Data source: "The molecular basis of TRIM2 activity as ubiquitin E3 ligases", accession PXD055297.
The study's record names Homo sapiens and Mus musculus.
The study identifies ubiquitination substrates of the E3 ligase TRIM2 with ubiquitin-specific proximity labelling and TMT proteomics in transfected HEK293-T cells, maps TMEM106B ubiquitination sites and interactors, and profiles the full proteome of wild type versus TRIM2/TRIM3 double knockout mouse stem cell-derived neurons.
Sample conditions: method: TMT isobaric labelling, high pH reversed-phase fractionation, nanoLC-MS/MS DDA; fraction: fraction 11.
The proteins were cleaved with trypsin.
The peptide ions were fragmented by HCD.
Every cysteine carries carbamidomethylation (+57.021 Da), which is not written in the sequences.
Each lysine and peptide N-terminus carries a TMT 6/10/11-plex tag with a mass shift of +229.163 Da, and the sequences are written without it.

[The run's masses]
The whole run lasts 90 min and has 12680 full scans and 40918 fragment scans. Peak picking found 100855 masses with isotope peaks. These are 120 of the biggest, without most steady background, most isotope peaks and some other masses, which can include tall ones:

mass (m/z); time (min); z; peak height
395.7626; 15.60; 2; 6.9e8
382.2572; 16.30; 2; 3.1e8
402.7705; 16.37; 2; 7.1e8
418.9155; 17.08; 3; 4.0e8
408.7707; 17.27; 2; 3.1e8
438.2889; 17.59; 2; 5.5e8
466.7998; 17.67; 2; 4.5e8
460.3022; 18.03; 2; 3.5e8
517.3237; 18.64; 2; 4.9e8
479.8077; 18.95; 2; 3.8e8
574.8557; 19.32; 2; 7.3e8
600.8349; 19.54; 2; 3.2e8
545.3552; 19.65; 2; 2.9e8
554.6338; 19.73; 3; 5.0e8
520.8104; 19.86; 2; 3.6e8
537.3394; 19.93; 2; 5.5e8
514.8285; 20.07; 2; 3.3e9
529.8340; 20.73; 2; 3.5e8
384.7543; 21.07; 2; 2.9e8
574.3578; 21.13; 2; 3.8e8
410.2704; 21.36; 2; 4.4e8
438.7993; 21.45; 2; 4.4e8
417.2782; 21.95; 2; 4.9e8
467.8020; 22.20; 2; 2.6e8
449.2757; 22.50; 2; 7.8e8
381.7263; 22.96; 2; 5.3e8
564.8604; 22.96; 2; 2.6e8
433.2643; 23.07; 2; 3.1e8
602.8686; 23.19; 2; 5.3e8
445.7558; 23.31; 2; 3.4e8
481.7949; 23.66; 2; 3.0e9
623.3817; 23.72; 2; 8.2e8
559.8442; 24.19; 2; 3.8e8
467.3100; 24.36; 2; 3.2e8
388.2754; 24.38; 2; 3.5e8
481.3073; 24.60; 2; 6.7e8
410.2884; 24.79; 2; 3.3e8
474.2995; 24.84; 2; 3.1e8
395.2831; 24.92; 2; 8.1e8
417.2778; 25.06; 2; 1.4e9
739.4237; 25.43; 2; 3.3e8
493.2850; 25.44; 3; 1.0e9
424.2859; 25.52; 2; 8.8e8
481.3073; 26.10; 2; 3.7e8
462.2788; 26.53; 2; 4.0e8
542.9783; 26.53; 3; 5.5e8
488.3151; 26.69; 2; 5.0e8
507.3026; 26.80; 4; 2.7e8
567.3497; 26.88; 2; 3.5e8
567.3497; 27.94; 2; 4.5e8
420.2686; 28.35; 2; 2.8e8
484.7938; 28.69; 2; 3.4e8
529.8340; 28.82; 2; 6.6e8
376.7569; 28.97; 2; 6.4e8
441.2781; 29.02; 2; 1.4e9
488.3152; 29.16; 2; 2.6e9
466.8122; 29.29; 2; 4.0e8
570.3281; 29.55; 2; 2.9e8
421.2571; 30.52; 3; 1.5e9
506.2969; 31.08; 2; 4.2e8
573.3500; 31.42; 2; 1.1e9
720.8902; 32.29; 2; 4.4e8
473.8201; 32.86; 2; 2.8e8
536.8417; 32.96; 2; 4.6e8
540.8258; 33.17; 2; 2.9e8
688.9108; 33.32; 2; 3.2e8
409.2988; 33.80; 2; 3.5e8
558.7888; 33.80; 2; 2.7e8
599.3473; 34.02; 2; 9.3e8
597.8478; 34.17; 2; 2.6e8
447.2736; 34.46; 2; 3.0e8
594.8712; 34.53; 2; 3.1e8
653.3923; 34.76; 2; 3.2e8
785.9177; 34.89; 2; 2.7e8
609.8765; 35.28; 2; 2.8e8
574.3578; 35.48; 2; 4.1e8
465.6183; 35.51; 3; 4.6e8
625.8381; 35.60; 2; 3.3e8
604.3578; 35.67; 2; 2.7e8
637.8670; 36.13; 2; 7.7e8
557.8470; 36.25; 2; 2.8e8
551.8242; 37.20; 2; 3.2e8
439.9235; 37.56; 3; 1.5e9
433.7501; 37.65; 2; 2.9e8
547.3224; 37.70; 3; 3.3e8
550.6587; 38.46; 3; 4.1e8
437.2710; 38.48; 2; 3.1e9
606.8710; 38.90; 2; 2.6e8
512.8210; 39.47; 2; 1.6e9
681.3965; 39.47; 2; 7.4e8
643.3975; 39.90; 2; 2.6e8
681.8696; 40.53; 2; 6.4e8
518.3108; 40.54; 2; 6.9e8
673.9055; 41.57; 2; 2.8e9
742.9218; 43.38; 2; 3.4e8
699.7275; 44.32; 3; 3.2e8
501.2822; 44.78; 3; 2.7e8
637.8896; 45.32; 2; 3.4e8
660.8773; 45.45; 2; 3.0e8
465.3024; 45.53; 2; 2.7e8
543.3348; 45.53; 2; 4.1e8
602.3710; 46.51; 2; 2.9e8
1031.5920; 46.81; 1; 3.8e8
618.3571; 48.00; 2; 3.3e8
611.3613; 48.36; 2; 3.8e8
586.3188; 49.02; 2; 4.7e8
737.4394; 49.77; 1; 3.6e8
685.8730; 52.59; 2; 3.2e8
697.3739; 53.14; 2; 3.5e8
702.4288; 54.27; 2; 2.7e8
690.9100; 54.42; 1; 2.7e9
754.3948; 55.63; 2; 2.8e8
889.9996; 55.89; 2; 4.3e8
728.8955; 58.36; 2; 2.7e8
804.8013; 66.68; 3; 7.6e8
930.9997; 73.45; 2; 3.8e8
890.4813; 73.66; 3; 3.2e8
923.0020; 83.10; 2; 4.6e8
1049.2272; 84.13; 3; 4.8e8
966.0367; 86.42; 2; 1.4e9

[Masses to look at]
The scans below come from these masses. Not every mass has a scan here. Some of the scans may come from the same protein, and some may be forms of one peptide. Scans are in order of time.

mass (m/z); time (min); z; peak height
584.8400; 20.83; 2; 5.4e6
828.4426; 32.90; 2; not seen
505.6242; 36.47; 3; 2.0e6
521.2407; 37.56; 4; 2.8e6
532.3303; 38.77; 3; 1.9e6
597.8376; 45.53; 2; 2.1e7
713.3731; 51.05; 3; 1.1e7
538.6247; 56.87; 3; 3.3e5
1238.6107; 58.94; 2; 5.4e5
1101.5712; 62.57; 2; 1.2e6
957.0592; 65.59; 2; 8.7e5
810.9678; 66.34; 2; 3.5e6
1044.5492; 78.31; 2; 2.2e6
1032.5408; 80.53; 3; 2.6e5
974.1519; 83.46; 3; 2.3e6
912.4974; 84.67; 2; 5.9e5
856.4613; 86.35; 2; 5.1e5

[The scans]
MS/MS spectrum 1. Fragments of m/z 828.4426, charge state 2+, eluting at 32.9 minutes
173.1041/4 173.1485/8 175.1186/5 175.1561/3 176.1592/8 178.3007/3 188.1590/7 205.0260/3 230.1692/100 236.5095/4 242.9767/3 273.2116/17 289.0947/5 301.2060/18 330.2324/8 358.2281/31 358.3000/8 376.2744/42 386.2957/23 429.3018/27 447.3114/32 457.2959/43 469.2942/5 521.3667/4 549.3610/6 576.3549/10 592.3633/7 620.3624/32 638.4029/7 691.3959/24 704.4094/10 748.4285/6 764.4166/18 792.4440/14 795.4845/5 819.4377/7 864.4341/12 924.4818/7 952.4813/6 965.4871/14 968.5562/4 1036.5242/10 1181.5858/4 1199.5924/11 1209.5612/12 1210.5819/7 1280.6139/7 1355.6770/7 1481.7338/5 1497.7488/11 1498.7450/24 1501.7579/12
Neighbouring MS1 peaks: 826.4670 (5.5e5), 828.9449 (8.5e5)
Assignments:
376.2744 y1
447.3114 y2
576.3549 y3
704.4094 y4
864.4341 y5
965.4871 y6
1036.5242 y7
1199.5924 y8
1355.6770 y10
301.2060 b1
358.2281 b2
457.2959 b3
620.3624 b4
691.3959 b5
792.4440 b6
952.4813 b7
1209.5612 b9
1280.6139 b10
1181.5858 y8-H2O
273.2116 a1
330.2324 a2
429.3018 a3
592.3633 a4
924.4818 a7
819.4377 p-H2O(2+)
289.0947 internal CQ
230.1692 intact tag
Top hit: AGVYATCQEAK - 99%

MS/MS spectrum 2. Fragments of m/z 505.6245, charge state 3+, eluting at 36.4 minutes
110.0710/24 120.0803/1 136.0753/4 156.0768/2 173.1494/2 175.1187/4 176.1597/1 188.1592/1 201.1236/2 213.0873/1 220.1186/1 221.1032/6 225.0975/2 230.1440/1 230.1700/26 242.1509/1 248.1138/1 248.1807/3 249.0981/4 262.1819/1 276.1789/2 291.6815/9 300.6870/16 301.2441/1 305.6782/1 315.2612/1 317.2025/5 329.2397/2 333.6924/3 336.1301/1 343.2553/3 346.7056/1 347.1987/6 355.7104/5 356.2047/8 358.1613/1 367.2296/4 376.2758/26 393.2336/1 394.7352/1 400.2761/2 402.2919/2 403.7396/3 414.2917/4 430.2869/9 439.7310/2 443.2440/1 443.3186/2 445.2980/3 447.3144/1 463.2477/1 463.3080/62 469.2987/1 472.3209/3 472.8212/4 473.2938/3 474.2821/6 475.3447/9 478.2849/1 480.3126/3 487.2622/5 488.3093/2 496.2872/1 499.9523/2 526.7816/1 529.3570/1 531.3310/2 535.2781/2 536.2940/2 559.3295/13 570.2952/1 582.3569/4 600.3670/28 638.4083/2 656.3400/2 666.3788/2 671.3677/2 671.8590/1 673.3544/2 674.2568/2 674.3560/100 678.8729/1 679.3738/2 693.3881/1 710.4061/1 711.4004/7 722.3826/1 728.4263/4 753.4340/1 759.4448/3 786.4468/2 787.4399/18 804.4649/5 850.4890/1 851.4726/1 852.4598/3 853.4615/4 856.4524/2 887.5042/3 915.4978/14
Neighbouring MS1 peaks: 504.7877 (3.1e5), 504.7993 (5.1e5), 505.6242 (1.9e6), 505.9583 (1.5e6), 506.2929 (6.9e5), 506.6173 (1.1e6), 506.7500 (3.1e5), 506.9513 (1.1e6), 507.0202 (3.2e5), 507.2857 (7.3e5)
Assignments:
376.2758 y1
463.3080 y2
600.3670 y3
300.6870 y3(2+)
728.4263 y4
317.2025 b1
430.2869 b2
559.3295 b3
674.3560 b4
787.4399 b5
915.4978 b6
526.7816 b7(2+)
570.2952 b8(2+)
445.2980 y2-H2O
582.3569 y3-H2O
291.6815 y3-H2O(2+)
711.4004 y4-NH3
355.7104 y4-H2O(2+)
356.2047 y4-NH3(2+)
656.3400 b4-H2O
402.2919 a2
531.3310 a3
759.4448 a5
887.5042 a6
499.9523 p-NH3(3+)
225.0975 internal HS
242.1509 internal IQ
358.1613 internal LED
110.0710 immonium H
230.1700 intact tag
Top hit: SLEDIQHSK - 99%

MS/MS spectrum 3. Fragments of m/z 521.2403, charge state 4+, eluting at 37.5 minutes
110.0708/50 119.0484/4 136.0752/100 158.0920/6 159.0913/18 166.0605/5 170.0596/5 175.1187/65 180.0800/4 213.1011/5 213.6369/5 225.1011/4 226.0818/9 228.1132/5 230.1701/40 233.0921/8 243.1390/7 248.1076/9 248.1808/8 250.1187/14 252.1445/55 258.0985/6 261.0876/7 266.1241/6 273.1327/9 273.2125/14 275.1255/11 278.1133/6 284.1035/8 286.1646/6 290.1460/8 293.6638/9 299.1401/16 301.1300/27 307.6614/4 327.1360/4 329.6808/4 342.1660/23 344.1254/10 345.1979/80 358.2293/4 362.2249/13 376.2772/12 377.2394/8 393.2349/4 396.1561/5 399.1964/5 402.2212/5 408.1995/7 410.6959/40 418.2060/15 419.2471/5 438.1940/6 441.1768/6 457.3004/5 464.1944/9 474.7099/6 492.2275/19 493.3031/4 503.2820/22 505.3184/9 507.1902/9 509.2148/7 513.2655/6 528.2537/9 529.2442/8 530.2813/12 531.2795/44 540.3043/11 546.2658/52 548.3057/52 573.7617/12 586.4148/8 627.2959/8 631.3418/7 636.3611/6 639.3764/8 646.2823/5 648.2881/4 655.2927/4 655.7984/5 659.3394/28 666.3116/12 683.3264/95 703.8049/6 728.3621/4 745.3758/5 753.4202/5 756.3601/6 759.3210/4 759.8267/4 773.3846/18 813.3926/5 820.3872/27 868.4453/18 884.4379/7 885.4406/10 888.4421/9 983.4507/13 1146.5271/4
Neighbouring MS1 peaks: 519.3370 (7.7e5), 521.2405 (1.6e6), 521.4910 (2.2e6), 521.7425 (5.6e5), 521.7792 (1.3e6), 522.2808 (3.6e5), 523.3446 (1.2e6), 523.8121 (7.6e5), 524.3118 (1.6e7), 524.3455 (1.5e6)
Assignments:
175.1187 y1
290.1460 y2
418.2060 y3
546.2658 y4
683.3264 y5
342.1660 y5(2+)
820.3872 y6
410.6959 y6(2+)
983.4507 y7
492.2275 y7(2+)
1146.5271 y8
573.7617 y8(2+)
655.2927 y9(2+)
345.1979 b1
531.2795 b2
659.3394 b3
773.3846 b4
158.0920 y1-NH3
528.2537 y4-H2O
529.2442 y4-NH3
646.2823 y9-H2O(2+)
703.8049 y10-NH3(2+)
513.2655 b2-H2O
756.3601 b4-NH3
503.2820 a2
631.3418 a3
250.1187 internal NY-CO
266.1241 internal HQ
275.1255 internal HH
278.1133 internal NY
299.1401 internal YY-CO
301.1300 internal YH
327.1360 internal YY
438.1940 internal YHH
441.1768 internal NYY
464.1944 internal YYH
509.2148 internal HQQD
110.0708 immonium H
136.0752 immonium Y
159.0913 immonium W
230.1701 intact tag
655.7984 y9(2+) isotope
Top hit: DWQNYYYHHQQDR - 99%

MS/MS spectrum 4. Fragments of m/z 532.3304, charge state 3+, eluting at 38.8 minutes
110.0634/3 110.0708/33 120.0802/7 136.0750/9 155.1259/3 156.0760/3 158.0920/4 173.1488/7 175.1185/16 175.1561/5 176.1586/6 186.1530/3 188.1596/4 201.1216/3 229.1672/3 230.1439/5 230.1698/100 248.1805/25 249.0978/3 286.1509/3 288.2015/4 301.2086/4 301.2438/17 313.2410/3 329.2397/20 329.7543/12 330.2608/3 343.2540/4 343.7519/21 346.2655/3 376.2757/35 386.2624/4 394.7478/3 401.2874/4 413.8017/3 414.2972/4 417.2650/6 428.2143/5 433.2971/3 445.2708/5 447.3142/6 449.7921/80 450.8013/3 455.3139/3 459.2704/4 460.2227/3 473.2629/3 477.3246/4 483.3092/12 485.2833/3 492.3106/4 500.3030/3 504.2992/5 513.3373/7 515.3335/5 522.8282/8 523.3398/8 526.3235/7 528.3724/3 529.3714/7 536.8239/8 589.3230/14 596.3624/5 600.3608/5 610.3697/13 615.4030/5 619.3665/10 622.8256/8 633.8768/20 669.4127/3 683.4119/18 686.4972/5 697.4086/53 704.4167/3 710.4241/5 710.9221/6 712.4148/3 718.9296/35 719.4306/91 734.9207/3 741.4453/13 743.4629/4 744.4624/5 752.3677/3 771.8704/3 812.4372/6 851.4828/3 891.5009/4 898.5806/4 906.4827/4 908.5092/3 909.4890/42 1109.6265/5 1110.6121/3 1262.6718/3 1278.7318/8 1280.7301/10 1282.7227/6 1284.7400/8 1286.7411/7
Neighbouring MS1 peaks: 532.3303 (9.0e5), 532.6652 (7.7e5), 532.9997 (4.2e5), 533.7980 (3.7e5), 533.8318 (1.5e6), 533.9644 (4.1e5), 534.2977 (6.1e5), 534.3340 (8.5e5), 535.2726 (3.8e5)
Assignments:
376.2757 y1
523.3398 y2
697.4086 y4
812.4372 y5
909.4890 y6
633.8768 y7(2+)
329.2397 b1
686.4972 b2
343.7519 b2(2+)
898.5806 b4
449.7921 b4(2+)
536.8239 b6(2+)
301.2438 a1
526.3235 p-H2O(3+)
120.0802 immonium F
230.1698 intact tag
Top hit: VKPDSSFK - 99%

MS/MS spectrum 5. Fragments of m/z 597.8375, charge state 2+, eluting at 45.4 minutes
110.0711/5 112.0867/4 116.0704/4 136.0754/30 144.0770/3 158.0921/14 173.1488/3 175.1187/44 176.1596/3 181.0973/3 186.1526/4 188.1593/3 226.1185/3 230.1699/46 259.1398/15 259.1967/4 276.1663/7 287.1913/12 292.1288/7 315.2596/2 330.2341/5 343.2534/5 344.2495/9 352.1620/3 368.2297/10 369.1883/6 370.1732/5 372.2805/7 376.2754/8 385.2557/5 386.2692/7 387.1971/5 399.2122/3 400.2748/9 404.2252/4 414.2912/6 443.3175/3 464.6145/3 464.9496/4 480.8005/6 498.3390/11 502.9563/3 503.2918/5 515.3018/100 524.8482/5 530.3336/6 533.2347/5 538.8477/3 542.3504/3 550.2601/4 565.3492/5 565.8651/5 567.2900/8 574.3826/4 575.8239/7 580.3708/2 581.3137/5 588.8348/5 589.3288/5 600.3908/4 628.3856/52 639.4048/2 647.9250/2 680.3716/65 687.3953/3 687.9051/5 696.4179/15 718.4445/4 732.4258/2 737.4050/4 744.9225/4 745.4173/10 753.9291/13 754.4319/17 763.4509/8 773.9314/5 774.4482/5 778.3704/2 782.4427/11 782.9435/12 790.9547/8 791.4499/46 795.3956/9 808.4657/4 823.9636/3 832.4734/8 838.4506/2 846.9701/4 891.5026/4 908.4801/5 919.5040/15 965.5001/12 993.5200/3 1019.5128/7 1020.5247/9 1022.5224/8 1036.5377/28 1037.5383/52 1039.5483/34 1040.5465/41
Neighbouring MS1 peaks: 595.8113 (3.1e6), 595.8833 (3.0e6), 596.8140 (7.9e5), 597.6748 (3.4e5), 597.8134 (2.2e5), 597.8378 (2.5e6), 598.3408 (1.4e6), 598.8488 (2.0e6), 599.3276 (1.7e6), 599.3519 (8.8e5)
Assignments:
175.1187 y1
276.1663 y2
404.2252 y3
567.2900 y4
680.3716 y5
795.3956 y6
908.4801 y7
287.1913 b1
400.2748 b2
515.3018 b3
628.3856 b4
791.4499 b5
919.5040 b6
158.0921 y1-NH3
259.1398 y2-NH3
387.1971 y3-NH3
550.2601 y4-NH3
778.3704 y6-NH3
259.1967 a1
372.2805 a2
600.3908 a4
763.4509 a5
588.8348 p-H2O(2+)
589.3288 p-NH3(2+)
292.1288 internal YQ
112.0867 immonium R-NH3
136.0754 immonium Y
230.1699 intact tag
Top hit: GLDIYQTR - 99%

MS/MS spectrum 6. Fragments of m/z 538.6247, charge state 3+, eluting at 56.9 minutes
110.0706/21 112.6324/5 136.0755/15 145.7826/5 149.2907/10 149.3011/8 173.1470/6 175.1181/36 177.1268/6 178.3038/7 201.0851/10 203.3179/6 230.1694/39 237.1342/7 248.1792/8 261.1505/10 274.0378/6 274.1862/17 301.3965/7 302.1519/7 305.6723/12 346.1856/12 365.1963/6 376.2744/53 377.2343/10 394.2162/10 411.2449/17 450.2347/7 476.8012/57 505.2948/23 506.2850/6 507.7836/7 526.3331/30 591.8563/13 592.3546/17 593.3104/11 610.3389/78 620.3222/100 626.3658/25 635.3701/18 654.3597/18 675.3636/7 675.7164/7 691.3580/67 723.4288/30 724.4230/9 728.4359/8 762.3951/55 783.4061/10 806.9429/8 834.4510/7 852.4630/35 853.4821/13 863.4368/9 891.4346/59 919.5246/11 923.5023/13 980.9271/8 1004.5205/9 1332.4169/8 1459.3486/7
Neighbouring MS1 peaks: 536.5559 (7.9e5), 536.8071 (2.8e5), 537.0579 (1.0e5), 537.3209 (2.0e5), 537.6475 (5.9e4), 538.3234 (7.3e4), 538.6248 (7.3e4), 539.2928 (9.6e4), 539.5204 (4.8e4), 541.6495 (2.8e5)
Assignments:
175.1181 y1
274.1862 y2
411.2449 y3
610.3389 y5
305.6723 y5(2+)
723.4288 y6
852.4630 y7
923.5023 y8
377.2343 b1
505.2948 b2
620.3222 b3
691.3580 b4
762.3951 b5
891.4346 b6
1004.5205 b7
394.2162 y3-NH3
593.3104 y5-NH3
834.4510 y7-H2O
863.4368 a6
201.0851 internal AE
237.1342 internal HV
110.0706 immonium H
230.1694 intact tag
Top hit: FQDAAELAQHVR - 99%

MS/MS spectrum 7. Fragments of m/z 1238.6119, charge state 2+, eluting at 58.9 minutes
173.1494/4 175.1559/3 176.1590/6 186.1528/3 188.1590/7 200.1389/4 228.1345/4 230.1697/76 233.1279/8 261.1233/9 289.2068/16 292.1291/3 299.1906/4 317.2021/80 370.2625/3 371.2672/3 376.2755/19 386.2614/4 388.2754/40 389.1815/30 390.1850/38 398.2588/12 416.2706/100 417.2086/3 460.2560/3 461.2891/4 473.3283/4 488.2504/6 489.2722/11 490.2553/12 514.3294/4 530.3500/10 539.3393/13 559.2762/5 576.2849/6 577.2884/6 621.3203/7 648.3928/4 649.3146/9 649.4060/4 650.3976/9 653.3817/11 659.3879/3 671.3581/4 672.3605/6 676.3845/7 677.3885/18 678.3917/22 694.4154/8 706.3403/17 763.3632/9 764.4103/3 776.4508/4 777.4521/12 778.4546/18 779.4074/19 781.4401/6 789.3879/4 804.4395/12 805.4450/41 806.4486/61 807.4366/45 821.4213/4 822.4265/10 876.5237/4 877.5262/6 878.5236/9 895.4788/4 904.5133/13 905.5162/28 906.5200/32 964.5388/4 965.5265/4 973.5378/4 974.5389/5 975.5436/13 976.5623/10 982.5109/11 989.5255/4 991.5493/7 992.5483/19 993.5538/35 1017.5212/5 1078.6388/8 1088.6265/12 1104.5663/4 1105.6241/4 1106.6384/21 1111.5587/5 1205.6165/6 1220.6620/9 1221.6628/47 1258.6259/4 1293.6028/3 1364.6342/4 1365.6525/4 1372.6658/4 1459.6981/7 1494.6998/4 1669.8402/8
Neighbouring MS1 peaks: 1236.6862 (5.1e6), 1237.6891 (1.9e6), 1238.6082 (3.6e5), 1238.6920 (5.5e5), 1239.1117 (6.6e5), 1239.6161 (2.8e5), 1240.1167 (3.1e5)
Assignments:
376.2755 y1
539.3393 y2
653.3817 y3
781.4401 y4
895.4788 y5
982.5109 y6
1111.5587 y7
1258.6259 y8
1372.6658 y9
1459.6981 y10
1669.8402 y12
317.2021 b1
649.3146 b4
706.3403 b5
1017.5212 b8
1104.5663 b9
1365.6525 b11
1494.6998 b12
764.4103 y4-NH3
289.2068 a1
461.2891 a3
621.3203 a4
989.5255 a8
230.1697 intact tag
Top hit: STACGTPLSNFESNQNYK - 99%

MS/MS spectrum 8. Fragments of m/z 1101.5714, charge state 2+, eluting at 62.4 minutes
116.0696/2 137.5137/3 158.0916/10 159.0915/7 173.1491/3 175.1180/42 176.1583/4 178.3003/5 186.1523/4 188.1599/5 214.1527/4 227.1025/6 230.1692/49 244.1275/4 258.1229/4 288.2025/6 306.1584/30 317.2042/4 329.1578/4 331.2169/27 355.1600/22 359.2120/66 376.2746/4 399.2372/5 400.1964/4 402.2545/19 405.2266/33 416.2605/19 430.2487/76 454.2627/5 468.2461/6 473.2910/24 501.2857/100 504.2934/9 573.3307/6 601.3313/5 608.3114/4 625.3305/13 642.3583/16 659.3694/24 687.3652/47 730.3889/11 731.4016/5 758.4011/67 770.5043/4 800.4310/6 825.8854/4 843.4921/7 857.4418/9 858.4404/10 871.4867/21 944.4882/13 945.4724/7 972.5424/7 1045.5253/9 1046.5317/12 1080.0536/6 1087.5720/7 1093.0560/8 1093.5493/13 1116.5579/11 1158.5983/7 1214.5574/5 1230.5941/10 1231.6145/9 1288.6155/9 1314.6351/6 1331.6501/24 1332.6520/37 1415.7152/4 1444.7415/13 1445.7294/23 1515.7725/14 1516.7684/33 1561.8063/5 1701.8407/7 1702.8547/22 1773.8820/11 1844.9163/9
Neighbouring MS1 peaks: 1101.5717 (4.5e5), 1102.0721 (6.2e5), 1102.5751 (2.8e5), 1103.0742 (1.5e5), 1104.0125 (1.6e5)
Assignments:
175.1180 y1
288.2025 y2
416.2605 y3
642.3583 y5
800.4310 y7
857.4418 y8
1045.5253 y10
1116.5579 y11
1230.5941 y12
1331.6501 y13
1444.7415 y14
1515.7725 y15
1701.8407 y16
359.2120 b1
430.2487 b2
501.2857 b3
687.3652 b4
758.4011 b5
871.4867 b6
972.5424 b7
158.0916 y1-NH3
399.2372 y3-NH3
625.3305 y5-NH3
1314.6351 y13-NH3
331.2169 a1
402.2545 a2
473.2910 a3
659.3694 a4
843.4921 a6
1093.0560 p-NH3(2+)
227.1025 internal PE
258.1229 internal AW
329.1578 internal AAW
355.1600 internal PEQ
400.1964 internal AAWA
468.2461 internal PEQI
159.0915 immonium W
230.1692 intact tag
1093.5493 p-NH3(2+) isotope
1332.6520 y13 isotope
Top hit: EAAWAITNATSGGTPEQIR - 99%

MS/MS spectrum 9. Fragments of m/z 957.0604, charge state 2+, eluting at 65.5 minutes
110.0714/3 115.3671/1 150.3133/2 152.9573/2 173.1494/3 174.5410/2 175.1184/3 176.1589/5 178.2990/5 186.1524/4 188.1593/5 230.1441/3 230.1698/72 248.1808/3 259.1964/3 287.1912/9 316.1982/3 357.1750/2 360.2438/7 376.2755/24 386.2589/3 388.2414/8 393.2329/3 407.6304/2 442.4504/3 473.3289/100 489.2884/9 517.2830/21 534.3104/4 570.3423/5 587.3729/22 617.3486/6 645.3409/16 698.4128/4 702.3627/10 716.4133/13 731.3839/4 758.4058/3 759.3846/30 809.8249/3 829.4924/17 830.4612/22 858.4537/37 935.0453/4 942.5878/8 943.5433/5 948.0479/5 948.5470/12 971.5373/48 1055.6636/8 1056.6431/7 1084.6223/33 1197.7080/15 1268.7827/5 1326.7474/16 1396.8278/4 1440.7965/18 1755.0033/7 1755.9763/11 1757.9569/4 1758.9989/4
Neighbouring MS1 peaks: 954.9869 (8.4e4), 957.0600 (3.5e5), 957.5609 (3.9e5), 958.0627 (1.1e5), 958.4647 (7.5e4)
Assignments:
376.2755 y1
473.3289 y2
587.3729 y3
716.4133 y4
829.4924 y5
942.5878 y6
1055.6636 y7
1268.7827 y10
1396.8278 y11
287.1912 b1
388.2414 b2
517.2830 b3
645.3409 b4
702.3627 b5
759.3846 b6
858.4537 b7
971.5373 b8
1084.6223 b9
1197.7080 b10
1326.7474 b11
1440.7965 b12
570.3423 y3-NH3
698.4128 y4-H2O
259.1964 a1
360.2438 a2
489.2884 a3
617.3486 a4
830.4612 a7
943.5433 a8
948.0479 p-H2O(2+)
948.5470 p-NH3(2+)
357.1750 internal LEN
230.1698 intact tag
Top hit: GTEQGGVLLLENPK - 99%

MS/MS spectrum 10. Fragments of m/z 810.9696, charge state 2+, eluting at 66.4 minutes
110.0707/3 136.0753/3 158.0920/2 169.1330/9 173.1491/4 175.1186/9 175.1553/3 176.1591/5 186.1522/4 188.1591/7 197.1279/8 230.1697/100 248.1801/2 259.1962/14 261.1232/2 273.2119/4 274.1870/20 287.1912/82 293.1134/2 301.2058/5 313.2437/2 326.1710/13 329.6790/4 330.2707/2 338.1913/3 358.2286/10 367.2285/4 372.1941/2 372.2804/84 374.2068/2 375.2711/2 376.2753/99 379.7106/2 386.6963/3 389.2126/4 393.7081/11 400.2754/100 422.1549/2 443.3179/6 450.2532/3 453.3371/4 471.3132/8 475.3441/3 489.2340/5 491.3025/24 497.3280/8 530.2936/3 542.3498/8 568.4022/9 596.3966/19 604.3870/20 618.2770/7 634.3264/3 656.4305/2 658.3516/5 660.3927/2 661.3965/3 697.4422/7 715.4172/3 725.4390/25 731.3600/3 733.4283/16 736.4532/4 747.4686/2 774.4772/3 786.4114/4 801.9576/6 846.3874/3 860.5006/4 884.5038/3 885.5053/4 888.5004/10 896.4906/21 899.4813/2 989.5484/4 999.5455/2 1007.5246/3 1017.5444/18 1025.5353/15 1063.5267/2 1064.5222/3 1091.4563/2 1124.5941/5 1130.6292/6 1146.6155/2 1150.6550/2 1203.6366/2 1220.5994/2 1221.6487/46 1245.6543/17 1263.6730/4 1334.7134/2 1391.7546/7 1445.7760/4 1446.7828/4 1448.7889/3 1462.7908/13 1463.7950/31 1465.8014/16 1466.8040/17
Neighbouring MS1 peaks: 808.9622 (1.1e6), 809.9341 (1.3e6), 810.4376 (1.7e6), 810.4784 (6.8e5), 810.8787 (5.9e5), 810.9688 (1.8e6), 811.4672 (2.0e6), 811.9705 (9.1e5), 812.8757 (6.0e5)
Assignments:
376.2753 y1
491.3025 y2
604.3870 y3
733.4283 y4
896.4906 y5
1025.5353 y6
1124.5941 y7
1221.6487 y8
287.1912 b1
400.2754 b2
497.3280 b3
596.3966 b4
725.4390 b5
888.5004 b6
1017.5444 b7
1130.6292 b8
1245.6543 b9
715.4172 y4-H2O
1007.5246 y6-H2O
1203.6366 y8-H2O
259.1962 a1
372.2804 a2
568.4022 a4
697.4422 a5
989.5484 a7
801.9576 p-H2O(2+)
169.1330 internal PV-CO
197.1279 internal PV
293.1134 internal EY
326.1710 internal PVE
422.1549 internal EYE
489.2340 internal PVEY
618.2770 internal PVEYE
731.3600 internal PVEYEI
136.0753 immonium Y
230.1697 intact tag
Top hit: GLPVEYEIDK - 99%

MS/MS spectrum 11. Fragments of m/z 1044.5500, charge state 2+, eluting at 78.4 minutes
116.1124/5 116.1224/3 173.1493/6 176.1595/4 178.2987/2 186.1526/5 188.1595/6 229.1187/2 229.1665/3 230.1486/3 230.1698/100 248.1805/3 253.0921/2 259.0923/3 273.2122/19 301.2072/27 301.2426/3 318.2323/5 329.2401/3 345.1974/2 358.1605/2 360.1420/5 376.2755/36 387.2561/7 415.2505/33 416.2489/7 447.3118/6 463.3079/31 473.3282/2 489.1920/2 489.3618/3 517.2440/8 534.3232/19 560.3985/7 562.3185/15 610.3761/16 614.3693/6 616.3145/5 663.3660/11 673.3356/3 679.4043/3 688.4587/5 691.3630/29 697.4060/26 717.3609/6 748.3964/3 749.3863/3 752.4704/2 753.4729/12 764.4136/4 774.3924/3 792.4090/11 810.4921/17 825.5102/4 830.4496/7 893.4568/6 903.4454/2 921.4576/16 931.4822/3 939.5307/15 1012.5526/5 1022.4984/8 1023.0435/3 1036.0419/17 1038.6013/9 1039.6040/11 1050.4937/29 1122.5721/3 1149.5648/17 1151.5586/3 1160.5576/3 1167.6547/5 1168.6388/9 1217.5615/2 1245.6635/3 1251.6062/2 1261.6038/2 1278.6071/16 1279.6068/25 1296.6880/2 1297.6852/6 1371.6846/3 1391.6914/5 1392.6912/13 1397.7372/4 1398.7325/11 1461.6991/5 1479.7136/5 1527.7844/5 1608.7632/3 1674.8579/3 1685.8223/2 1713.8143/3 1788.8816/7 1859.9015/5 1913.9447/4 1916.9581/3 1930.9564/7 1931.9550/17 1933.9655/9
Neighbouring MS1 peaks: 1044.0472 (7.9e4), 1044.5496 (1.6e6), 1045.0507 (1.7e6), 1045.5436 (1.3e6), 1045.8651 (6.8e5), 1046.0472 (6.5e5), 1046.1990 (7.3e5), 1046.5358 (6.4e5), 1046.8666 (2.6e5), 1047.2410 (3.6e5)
Assignments:
376.2755 y1
463.3079 y2
610.3761 y3
697.4060 y4
810.4921 y5
939.5307 y6
1038.6013 y7
1167.6547 y8
1296.6880 y9
1397.7372 y10
301.2072 b1
415.2505 b2
562.3185 b3
691.3630 b4
792.4090 b5
921.4576 b6
1050.4937 b7
1149.5648 b8
1278.6071 b9
1391.6914 b10
679.4043 y4-H2O
774.3924 b5-H2O
903.4454 b6-H2O
1461.6991 b11-NH3
1608.7632 b12-NH3
273.2122 a1
387.2561 a2
534.3232 a3
663.3660 a4
764.4136 a5
893.4568 a6
1022.4984 a7
1036.0419 p-NH3(2+)
229.1187 internal EV
259.0923 internal EE
358.1605 internal EEV
360.1420 internal ETE
230.1698 intact tag
1039.6040 y7 isotope
1279.6068 b9 isotope
Top hit: ANFETEEVELSFSK - 99%

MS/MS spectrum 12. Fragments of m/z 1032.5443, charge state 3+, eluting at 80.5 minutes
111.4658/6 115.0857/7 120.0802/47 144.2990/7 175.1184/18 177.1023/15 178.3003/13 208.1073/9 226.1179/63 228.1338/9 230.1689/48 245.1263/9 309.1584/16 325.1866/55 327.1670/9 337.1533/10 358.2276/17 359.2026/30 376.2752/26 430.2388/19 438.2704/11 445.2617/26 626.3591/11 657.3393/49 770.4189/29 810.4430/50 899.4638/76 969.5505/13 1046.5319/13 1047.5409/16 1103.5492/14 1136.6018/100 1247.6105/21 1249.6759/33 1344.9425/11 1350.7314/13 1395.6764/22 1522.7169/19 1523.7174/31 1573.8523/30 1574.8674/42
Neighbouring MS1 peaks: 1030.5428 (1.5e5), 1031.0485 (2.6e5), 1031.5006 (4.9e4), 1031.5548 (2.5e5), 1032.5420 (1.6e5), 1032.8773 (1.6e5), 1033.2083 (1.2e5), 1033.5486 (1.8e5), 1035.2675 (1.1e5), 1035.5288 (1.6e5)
Assignments:
175.1184 y1
359.2026 y3
430.2388 y4
626.3591 y6
810.4430 y8
1136.6018 y11
1249.6759 y12
1573.8523 y15
358.2276 b1
445.2617 b2
657.3393 b4
770.4189 b5
899.4638 b6
1046.5319 b7
1103.5492 b8
1247.6105 b10
245.1263 y2-NH3
226.1179 internal QP
228.1338 internal QV
325.1866 internal PQV
327.1670 internal PTQ
438.2704 internal PQVL
120.0802 immonium F
230.1689 intact tag
1047.5409 b7 isotope
1574.8674 y15 isotope
Top hit: QSPDLEFGSGFQPQVLPTQPSPVAPSR - 90%

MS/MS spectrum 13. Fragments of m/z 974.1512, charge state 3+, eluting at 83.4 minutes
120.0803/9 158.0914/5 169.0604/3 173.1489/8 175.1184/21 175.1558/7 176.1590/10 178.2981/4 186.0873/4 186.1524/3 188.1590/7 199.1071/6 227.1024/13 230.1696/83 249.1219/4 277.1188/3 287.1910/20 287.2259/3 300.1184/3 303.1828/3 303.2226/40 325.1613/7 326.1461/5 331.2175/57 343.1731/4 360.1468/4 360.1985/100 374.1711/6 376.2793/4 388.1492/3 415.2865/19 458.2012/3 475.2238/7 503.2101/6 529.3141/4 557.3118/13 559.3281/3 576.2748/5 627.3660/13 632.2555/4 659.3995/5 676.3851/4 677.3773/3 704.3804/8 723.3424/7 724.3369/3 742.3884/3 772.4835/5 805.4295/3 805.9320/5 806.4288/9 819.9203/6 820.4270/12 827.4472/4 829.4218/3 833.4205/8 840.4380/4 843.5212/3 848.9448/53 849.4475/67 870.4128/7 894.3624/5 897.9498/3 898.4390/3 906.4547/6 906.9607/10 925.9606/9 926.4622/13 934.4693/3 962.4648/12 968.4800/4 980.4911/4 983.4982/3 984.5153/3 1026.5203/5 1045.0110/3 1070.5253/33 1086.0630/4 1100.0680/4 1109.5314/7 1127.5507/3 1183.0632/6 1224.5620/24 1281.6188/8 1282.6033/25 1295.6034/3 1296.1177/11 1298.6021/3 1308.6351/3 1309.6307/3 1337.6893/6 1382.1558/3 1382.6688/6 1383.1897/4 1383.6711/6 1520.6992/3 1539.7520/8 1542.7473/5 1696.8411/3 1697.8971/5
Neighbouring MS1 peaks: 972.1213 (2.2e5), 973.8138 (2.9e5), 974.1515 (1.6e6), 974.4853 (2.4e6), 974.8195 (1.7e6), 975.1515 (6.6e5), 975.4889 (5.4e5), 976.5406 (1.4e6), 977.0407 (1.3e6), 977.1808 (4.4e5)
Assignments:
175.1184 y1
360.1985 y3
475.2238 y4
576.2748 y5
723.3424 y6
870.4128 y7
983.4982 y8
1070.5253 y9
1282.6033 y11
820.4270 y12(2+)
848.9448 y13(2+)
906.4547 y14(2+)
1295.6034 y20(2+)
331.2175 b1
557.3118 b3
704.3804 b4
833.4205 b5
962.4648 b6
1109.5314 b7
1224.5620 b8
819.9203 b10(2+)
925.9606 b12(2+)
1309.6307 b19(2+)
158.0914 y1-NH3
343.1731 y3-NH3
458.2012 y4-NH3
840.4380 y13-NH3(2+)
897.9498 y14-NH3(2+)
303.2226 a1
529.3141 a3
676.3851 a4
805.4295 a5
934.4693 a6
968.4800 p-NH3(3+)
186.0873 internal GQ
199.1071 internal PE-CO
227.1024 internal PE
249.1219 internal FT
277.1188 internal EF
300.1184 internal PDS
374.1711 internal PEF
415.2865 internal GK
503.2101 internal PEFE
627.3660 internal N[Deamidated]GKP
632.2555 internal PEFEE
677.3773 internal FN[Deamidated]GK
120.0803 immonium F
230.1696 intact tag
849.4475 y13(2+) isotope
906.9607 y14(2+) isotope
926.4622 b12(2+) isotope
Top hit: TPEFEEFN[Deamidated]GKPDSLFFTDGQR - 99%

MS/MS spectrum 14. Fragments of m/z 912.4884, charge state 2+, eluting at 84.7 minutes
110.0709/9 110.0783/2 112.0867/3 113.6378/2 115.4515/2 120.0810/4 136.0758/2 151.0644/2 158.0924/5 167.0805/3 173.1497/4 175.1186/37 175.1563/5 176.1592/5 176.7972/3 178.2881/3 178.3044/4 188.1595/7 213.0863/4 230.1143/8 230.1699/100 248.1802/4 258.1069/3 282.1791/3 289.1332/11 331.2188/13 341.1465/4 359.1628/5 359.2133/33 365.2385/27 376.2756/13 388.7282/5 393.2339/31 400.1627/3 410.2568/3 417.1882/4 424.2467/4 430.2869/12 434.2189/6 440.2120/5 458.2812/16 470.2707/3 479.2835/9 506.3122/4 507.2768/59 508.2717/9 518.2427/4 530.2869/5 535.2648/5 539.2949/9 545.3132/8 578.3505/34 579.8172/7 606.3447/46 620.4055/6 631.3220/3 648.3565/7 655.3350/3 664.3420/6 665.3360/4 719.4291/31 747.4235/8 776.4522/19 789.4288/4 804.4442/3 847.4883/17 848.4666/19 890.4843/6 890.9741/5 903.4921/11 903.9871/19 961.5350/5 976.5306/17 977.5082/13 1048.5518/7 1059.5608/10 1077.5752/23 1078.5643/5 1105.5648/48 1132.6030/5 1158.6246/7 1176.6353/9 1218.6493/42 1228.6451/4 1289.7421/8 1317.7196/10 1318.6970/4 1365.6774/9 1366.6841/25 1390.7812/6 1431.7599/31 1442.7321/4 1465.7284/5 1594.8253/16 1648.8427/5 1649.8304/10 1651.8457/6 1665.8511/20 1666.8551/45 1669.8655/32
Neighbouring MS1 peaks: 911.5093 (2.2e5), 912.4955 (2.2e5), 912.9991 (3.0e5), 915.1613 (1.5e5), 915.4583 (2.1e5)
Assignments:
175.1186 y1
434.2189 y3
535.2648 y4
648.3565 y5
747.4235 y6
848.4666 y7
977.5082 y8
1048.5518 y9
1105.5648 y10
1218.6493 y11
1317.7196 y12
1431.7599 y13
393.2339 b1
507.2768 b2
606.3447 b3
719.4291 b4
776.4522 b5
847.4883 b6
976.5306 b7
1077.5752 b8
1176.6353 b9
1289.7421 b10
1390.7812 b11
158.0924 y1-NH3
289.1332 y2-NH3
417.1882 y3-NH3
518.2427 y4-NH3
631.3220 y5-NH3
1059.5608 b8-H2O
1158.6246 b9-H2O
365.2385 a1
479.2835 a2
578.3505 a3
903.4921 p-H2O(2+)
903.9871 p-NH3(2+)
230.1143 internal TQ
258.1069 internal GAE
112.0867 immonium R-NH3
136.0758 immonium Y
230.1699 intact tag
Top hit: YNVLGAETVLTQMR - 90%

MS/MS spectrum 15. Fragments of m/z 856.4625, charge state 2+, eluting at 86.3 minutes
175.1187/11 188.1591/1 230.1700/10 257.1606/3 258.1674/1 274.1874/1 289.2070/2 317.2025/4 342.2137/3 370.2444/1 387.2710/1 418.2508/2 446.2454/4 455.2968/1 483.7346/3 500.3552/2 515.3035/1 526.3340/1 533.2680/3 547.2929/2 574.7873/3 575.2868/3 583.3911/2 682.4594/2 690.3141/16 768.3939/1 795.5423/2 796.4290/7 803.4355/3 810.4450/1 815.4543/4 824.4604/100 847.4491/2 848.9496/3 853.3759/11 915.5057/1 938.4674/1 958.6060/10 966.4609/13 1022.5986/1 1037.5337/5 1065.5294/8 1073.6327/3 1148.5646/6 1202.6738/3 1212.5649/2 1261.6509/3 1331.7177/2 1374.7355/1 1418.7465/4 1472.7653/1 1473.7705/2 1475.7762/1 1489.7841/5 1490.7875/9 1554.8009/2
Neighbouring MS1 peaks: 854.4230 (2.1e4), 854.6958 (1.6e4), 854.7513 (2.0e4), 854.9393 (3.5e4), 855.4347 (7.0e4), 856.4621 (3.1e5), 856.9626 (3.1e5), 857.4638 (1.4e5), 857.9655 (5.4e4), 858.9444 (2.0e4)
Assignments:
175.1187 y1
274.1874 y2
387.2710 y3
500.3552 y4
1022.5986 y8
317.2025 b1
446.2454 b2
575.2868 b3
690.3141 b4
853.3759 b5
966.4609 b6
1065.5294 b7
1212.5649 b8
257.1606 y2-NH3
370.2444 y3-NH3
583.3911 y5-CH4SO
682.4594 y6-CH4SO
795.5423 y7-CH4SO
958.6060 y8-CH4SO
1073.6327 y9-CH4SO
1202.6738 y10-CH4SO
1331.7177 y11-CH4SO
1148.5646 b8-CH4SO
1261.6509 b9-CH4SO
1374.7355 b10-CH4SO
289.2070 a1
418.2508 a2
547.2929 a3
938.4674 a6
1037.5337 a7
824.4604 p-CH4SO(2+)
847.4491 p-H2O(2+)
230.1700 intact tag
Top hit: SEEDYLVM[Oxidation]IIVR - 99%

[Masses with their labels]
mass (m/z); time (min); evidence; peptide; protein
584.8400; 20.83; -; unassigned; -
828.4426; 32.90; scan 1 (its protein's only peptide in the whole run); AGVYATCQEAK; Ubr1 (rests on one peptide)
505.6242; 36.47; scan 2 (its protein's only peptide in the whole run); SLEDIQHSK; Hsd17b7 (rests on one peptide)
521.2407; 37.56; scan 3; DWQNYYYHHQQDR; Hnrnpul2
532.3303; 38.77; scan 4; VKPDSSFK; Emc1
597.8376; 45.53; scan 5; GLDIYQTR; Emc1
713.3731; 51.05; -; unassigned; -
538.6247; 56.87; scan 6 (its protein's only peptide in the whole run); FQDAAELAQHVR; Znf580 (rests on one peptide)
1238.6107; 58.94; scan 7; STACGTPLSNFESNQNYK; Iars1
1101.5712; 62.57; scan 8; EAAWAITNATSGGTPEQIR; Kpna6 (or a close relative)
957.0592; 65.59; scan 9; GTEQGGVLLLENPK; Iars1
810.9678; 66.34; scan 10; GLPVEYEIDK; Iars1
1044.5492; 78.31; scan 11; ANFETEEVELSFSK; Hnrnpul2
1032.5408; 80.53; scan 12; QSPDLEFGSGFQPQVLPTQPSPVAPSR; Emc1
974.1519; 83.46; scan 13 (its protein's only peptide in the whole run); TPEFEEFN[Deamidated]GKPDSLFFTDGQR; Ano6 (rests on one peptide)
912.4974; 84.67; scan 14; YNVLGAETVLTQMR; Hnrnpul2
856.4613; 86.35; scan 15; SEEDYLVM[Oxidation]IIVR; Rbm15

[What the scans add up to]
- Scans 3, 11 and 14: 3 peptides of Heterogeneous nuclear ribonucleoprotein U-like protein 2 (Hnrnpul2, Q00PI9). These scans cover residues 363-376, 479-492 and 719-731 of its 745 residues.
- Scans 4, 5 and 12: 3 peptides of ER membrane protein complex subunit 1 (Emc1, Q8C7X2). These scans cover residues 263-289, 568-575 and 943-950 of its 997 residues.
- Scans 7, 9 and 10: 3 peptides of Isoleucine--tRNA ligase, cytoplasmic (Iars1, Q8BU30). These scans cover residues 89-98, 182-199 and 1091-1104 of its 1262 residues.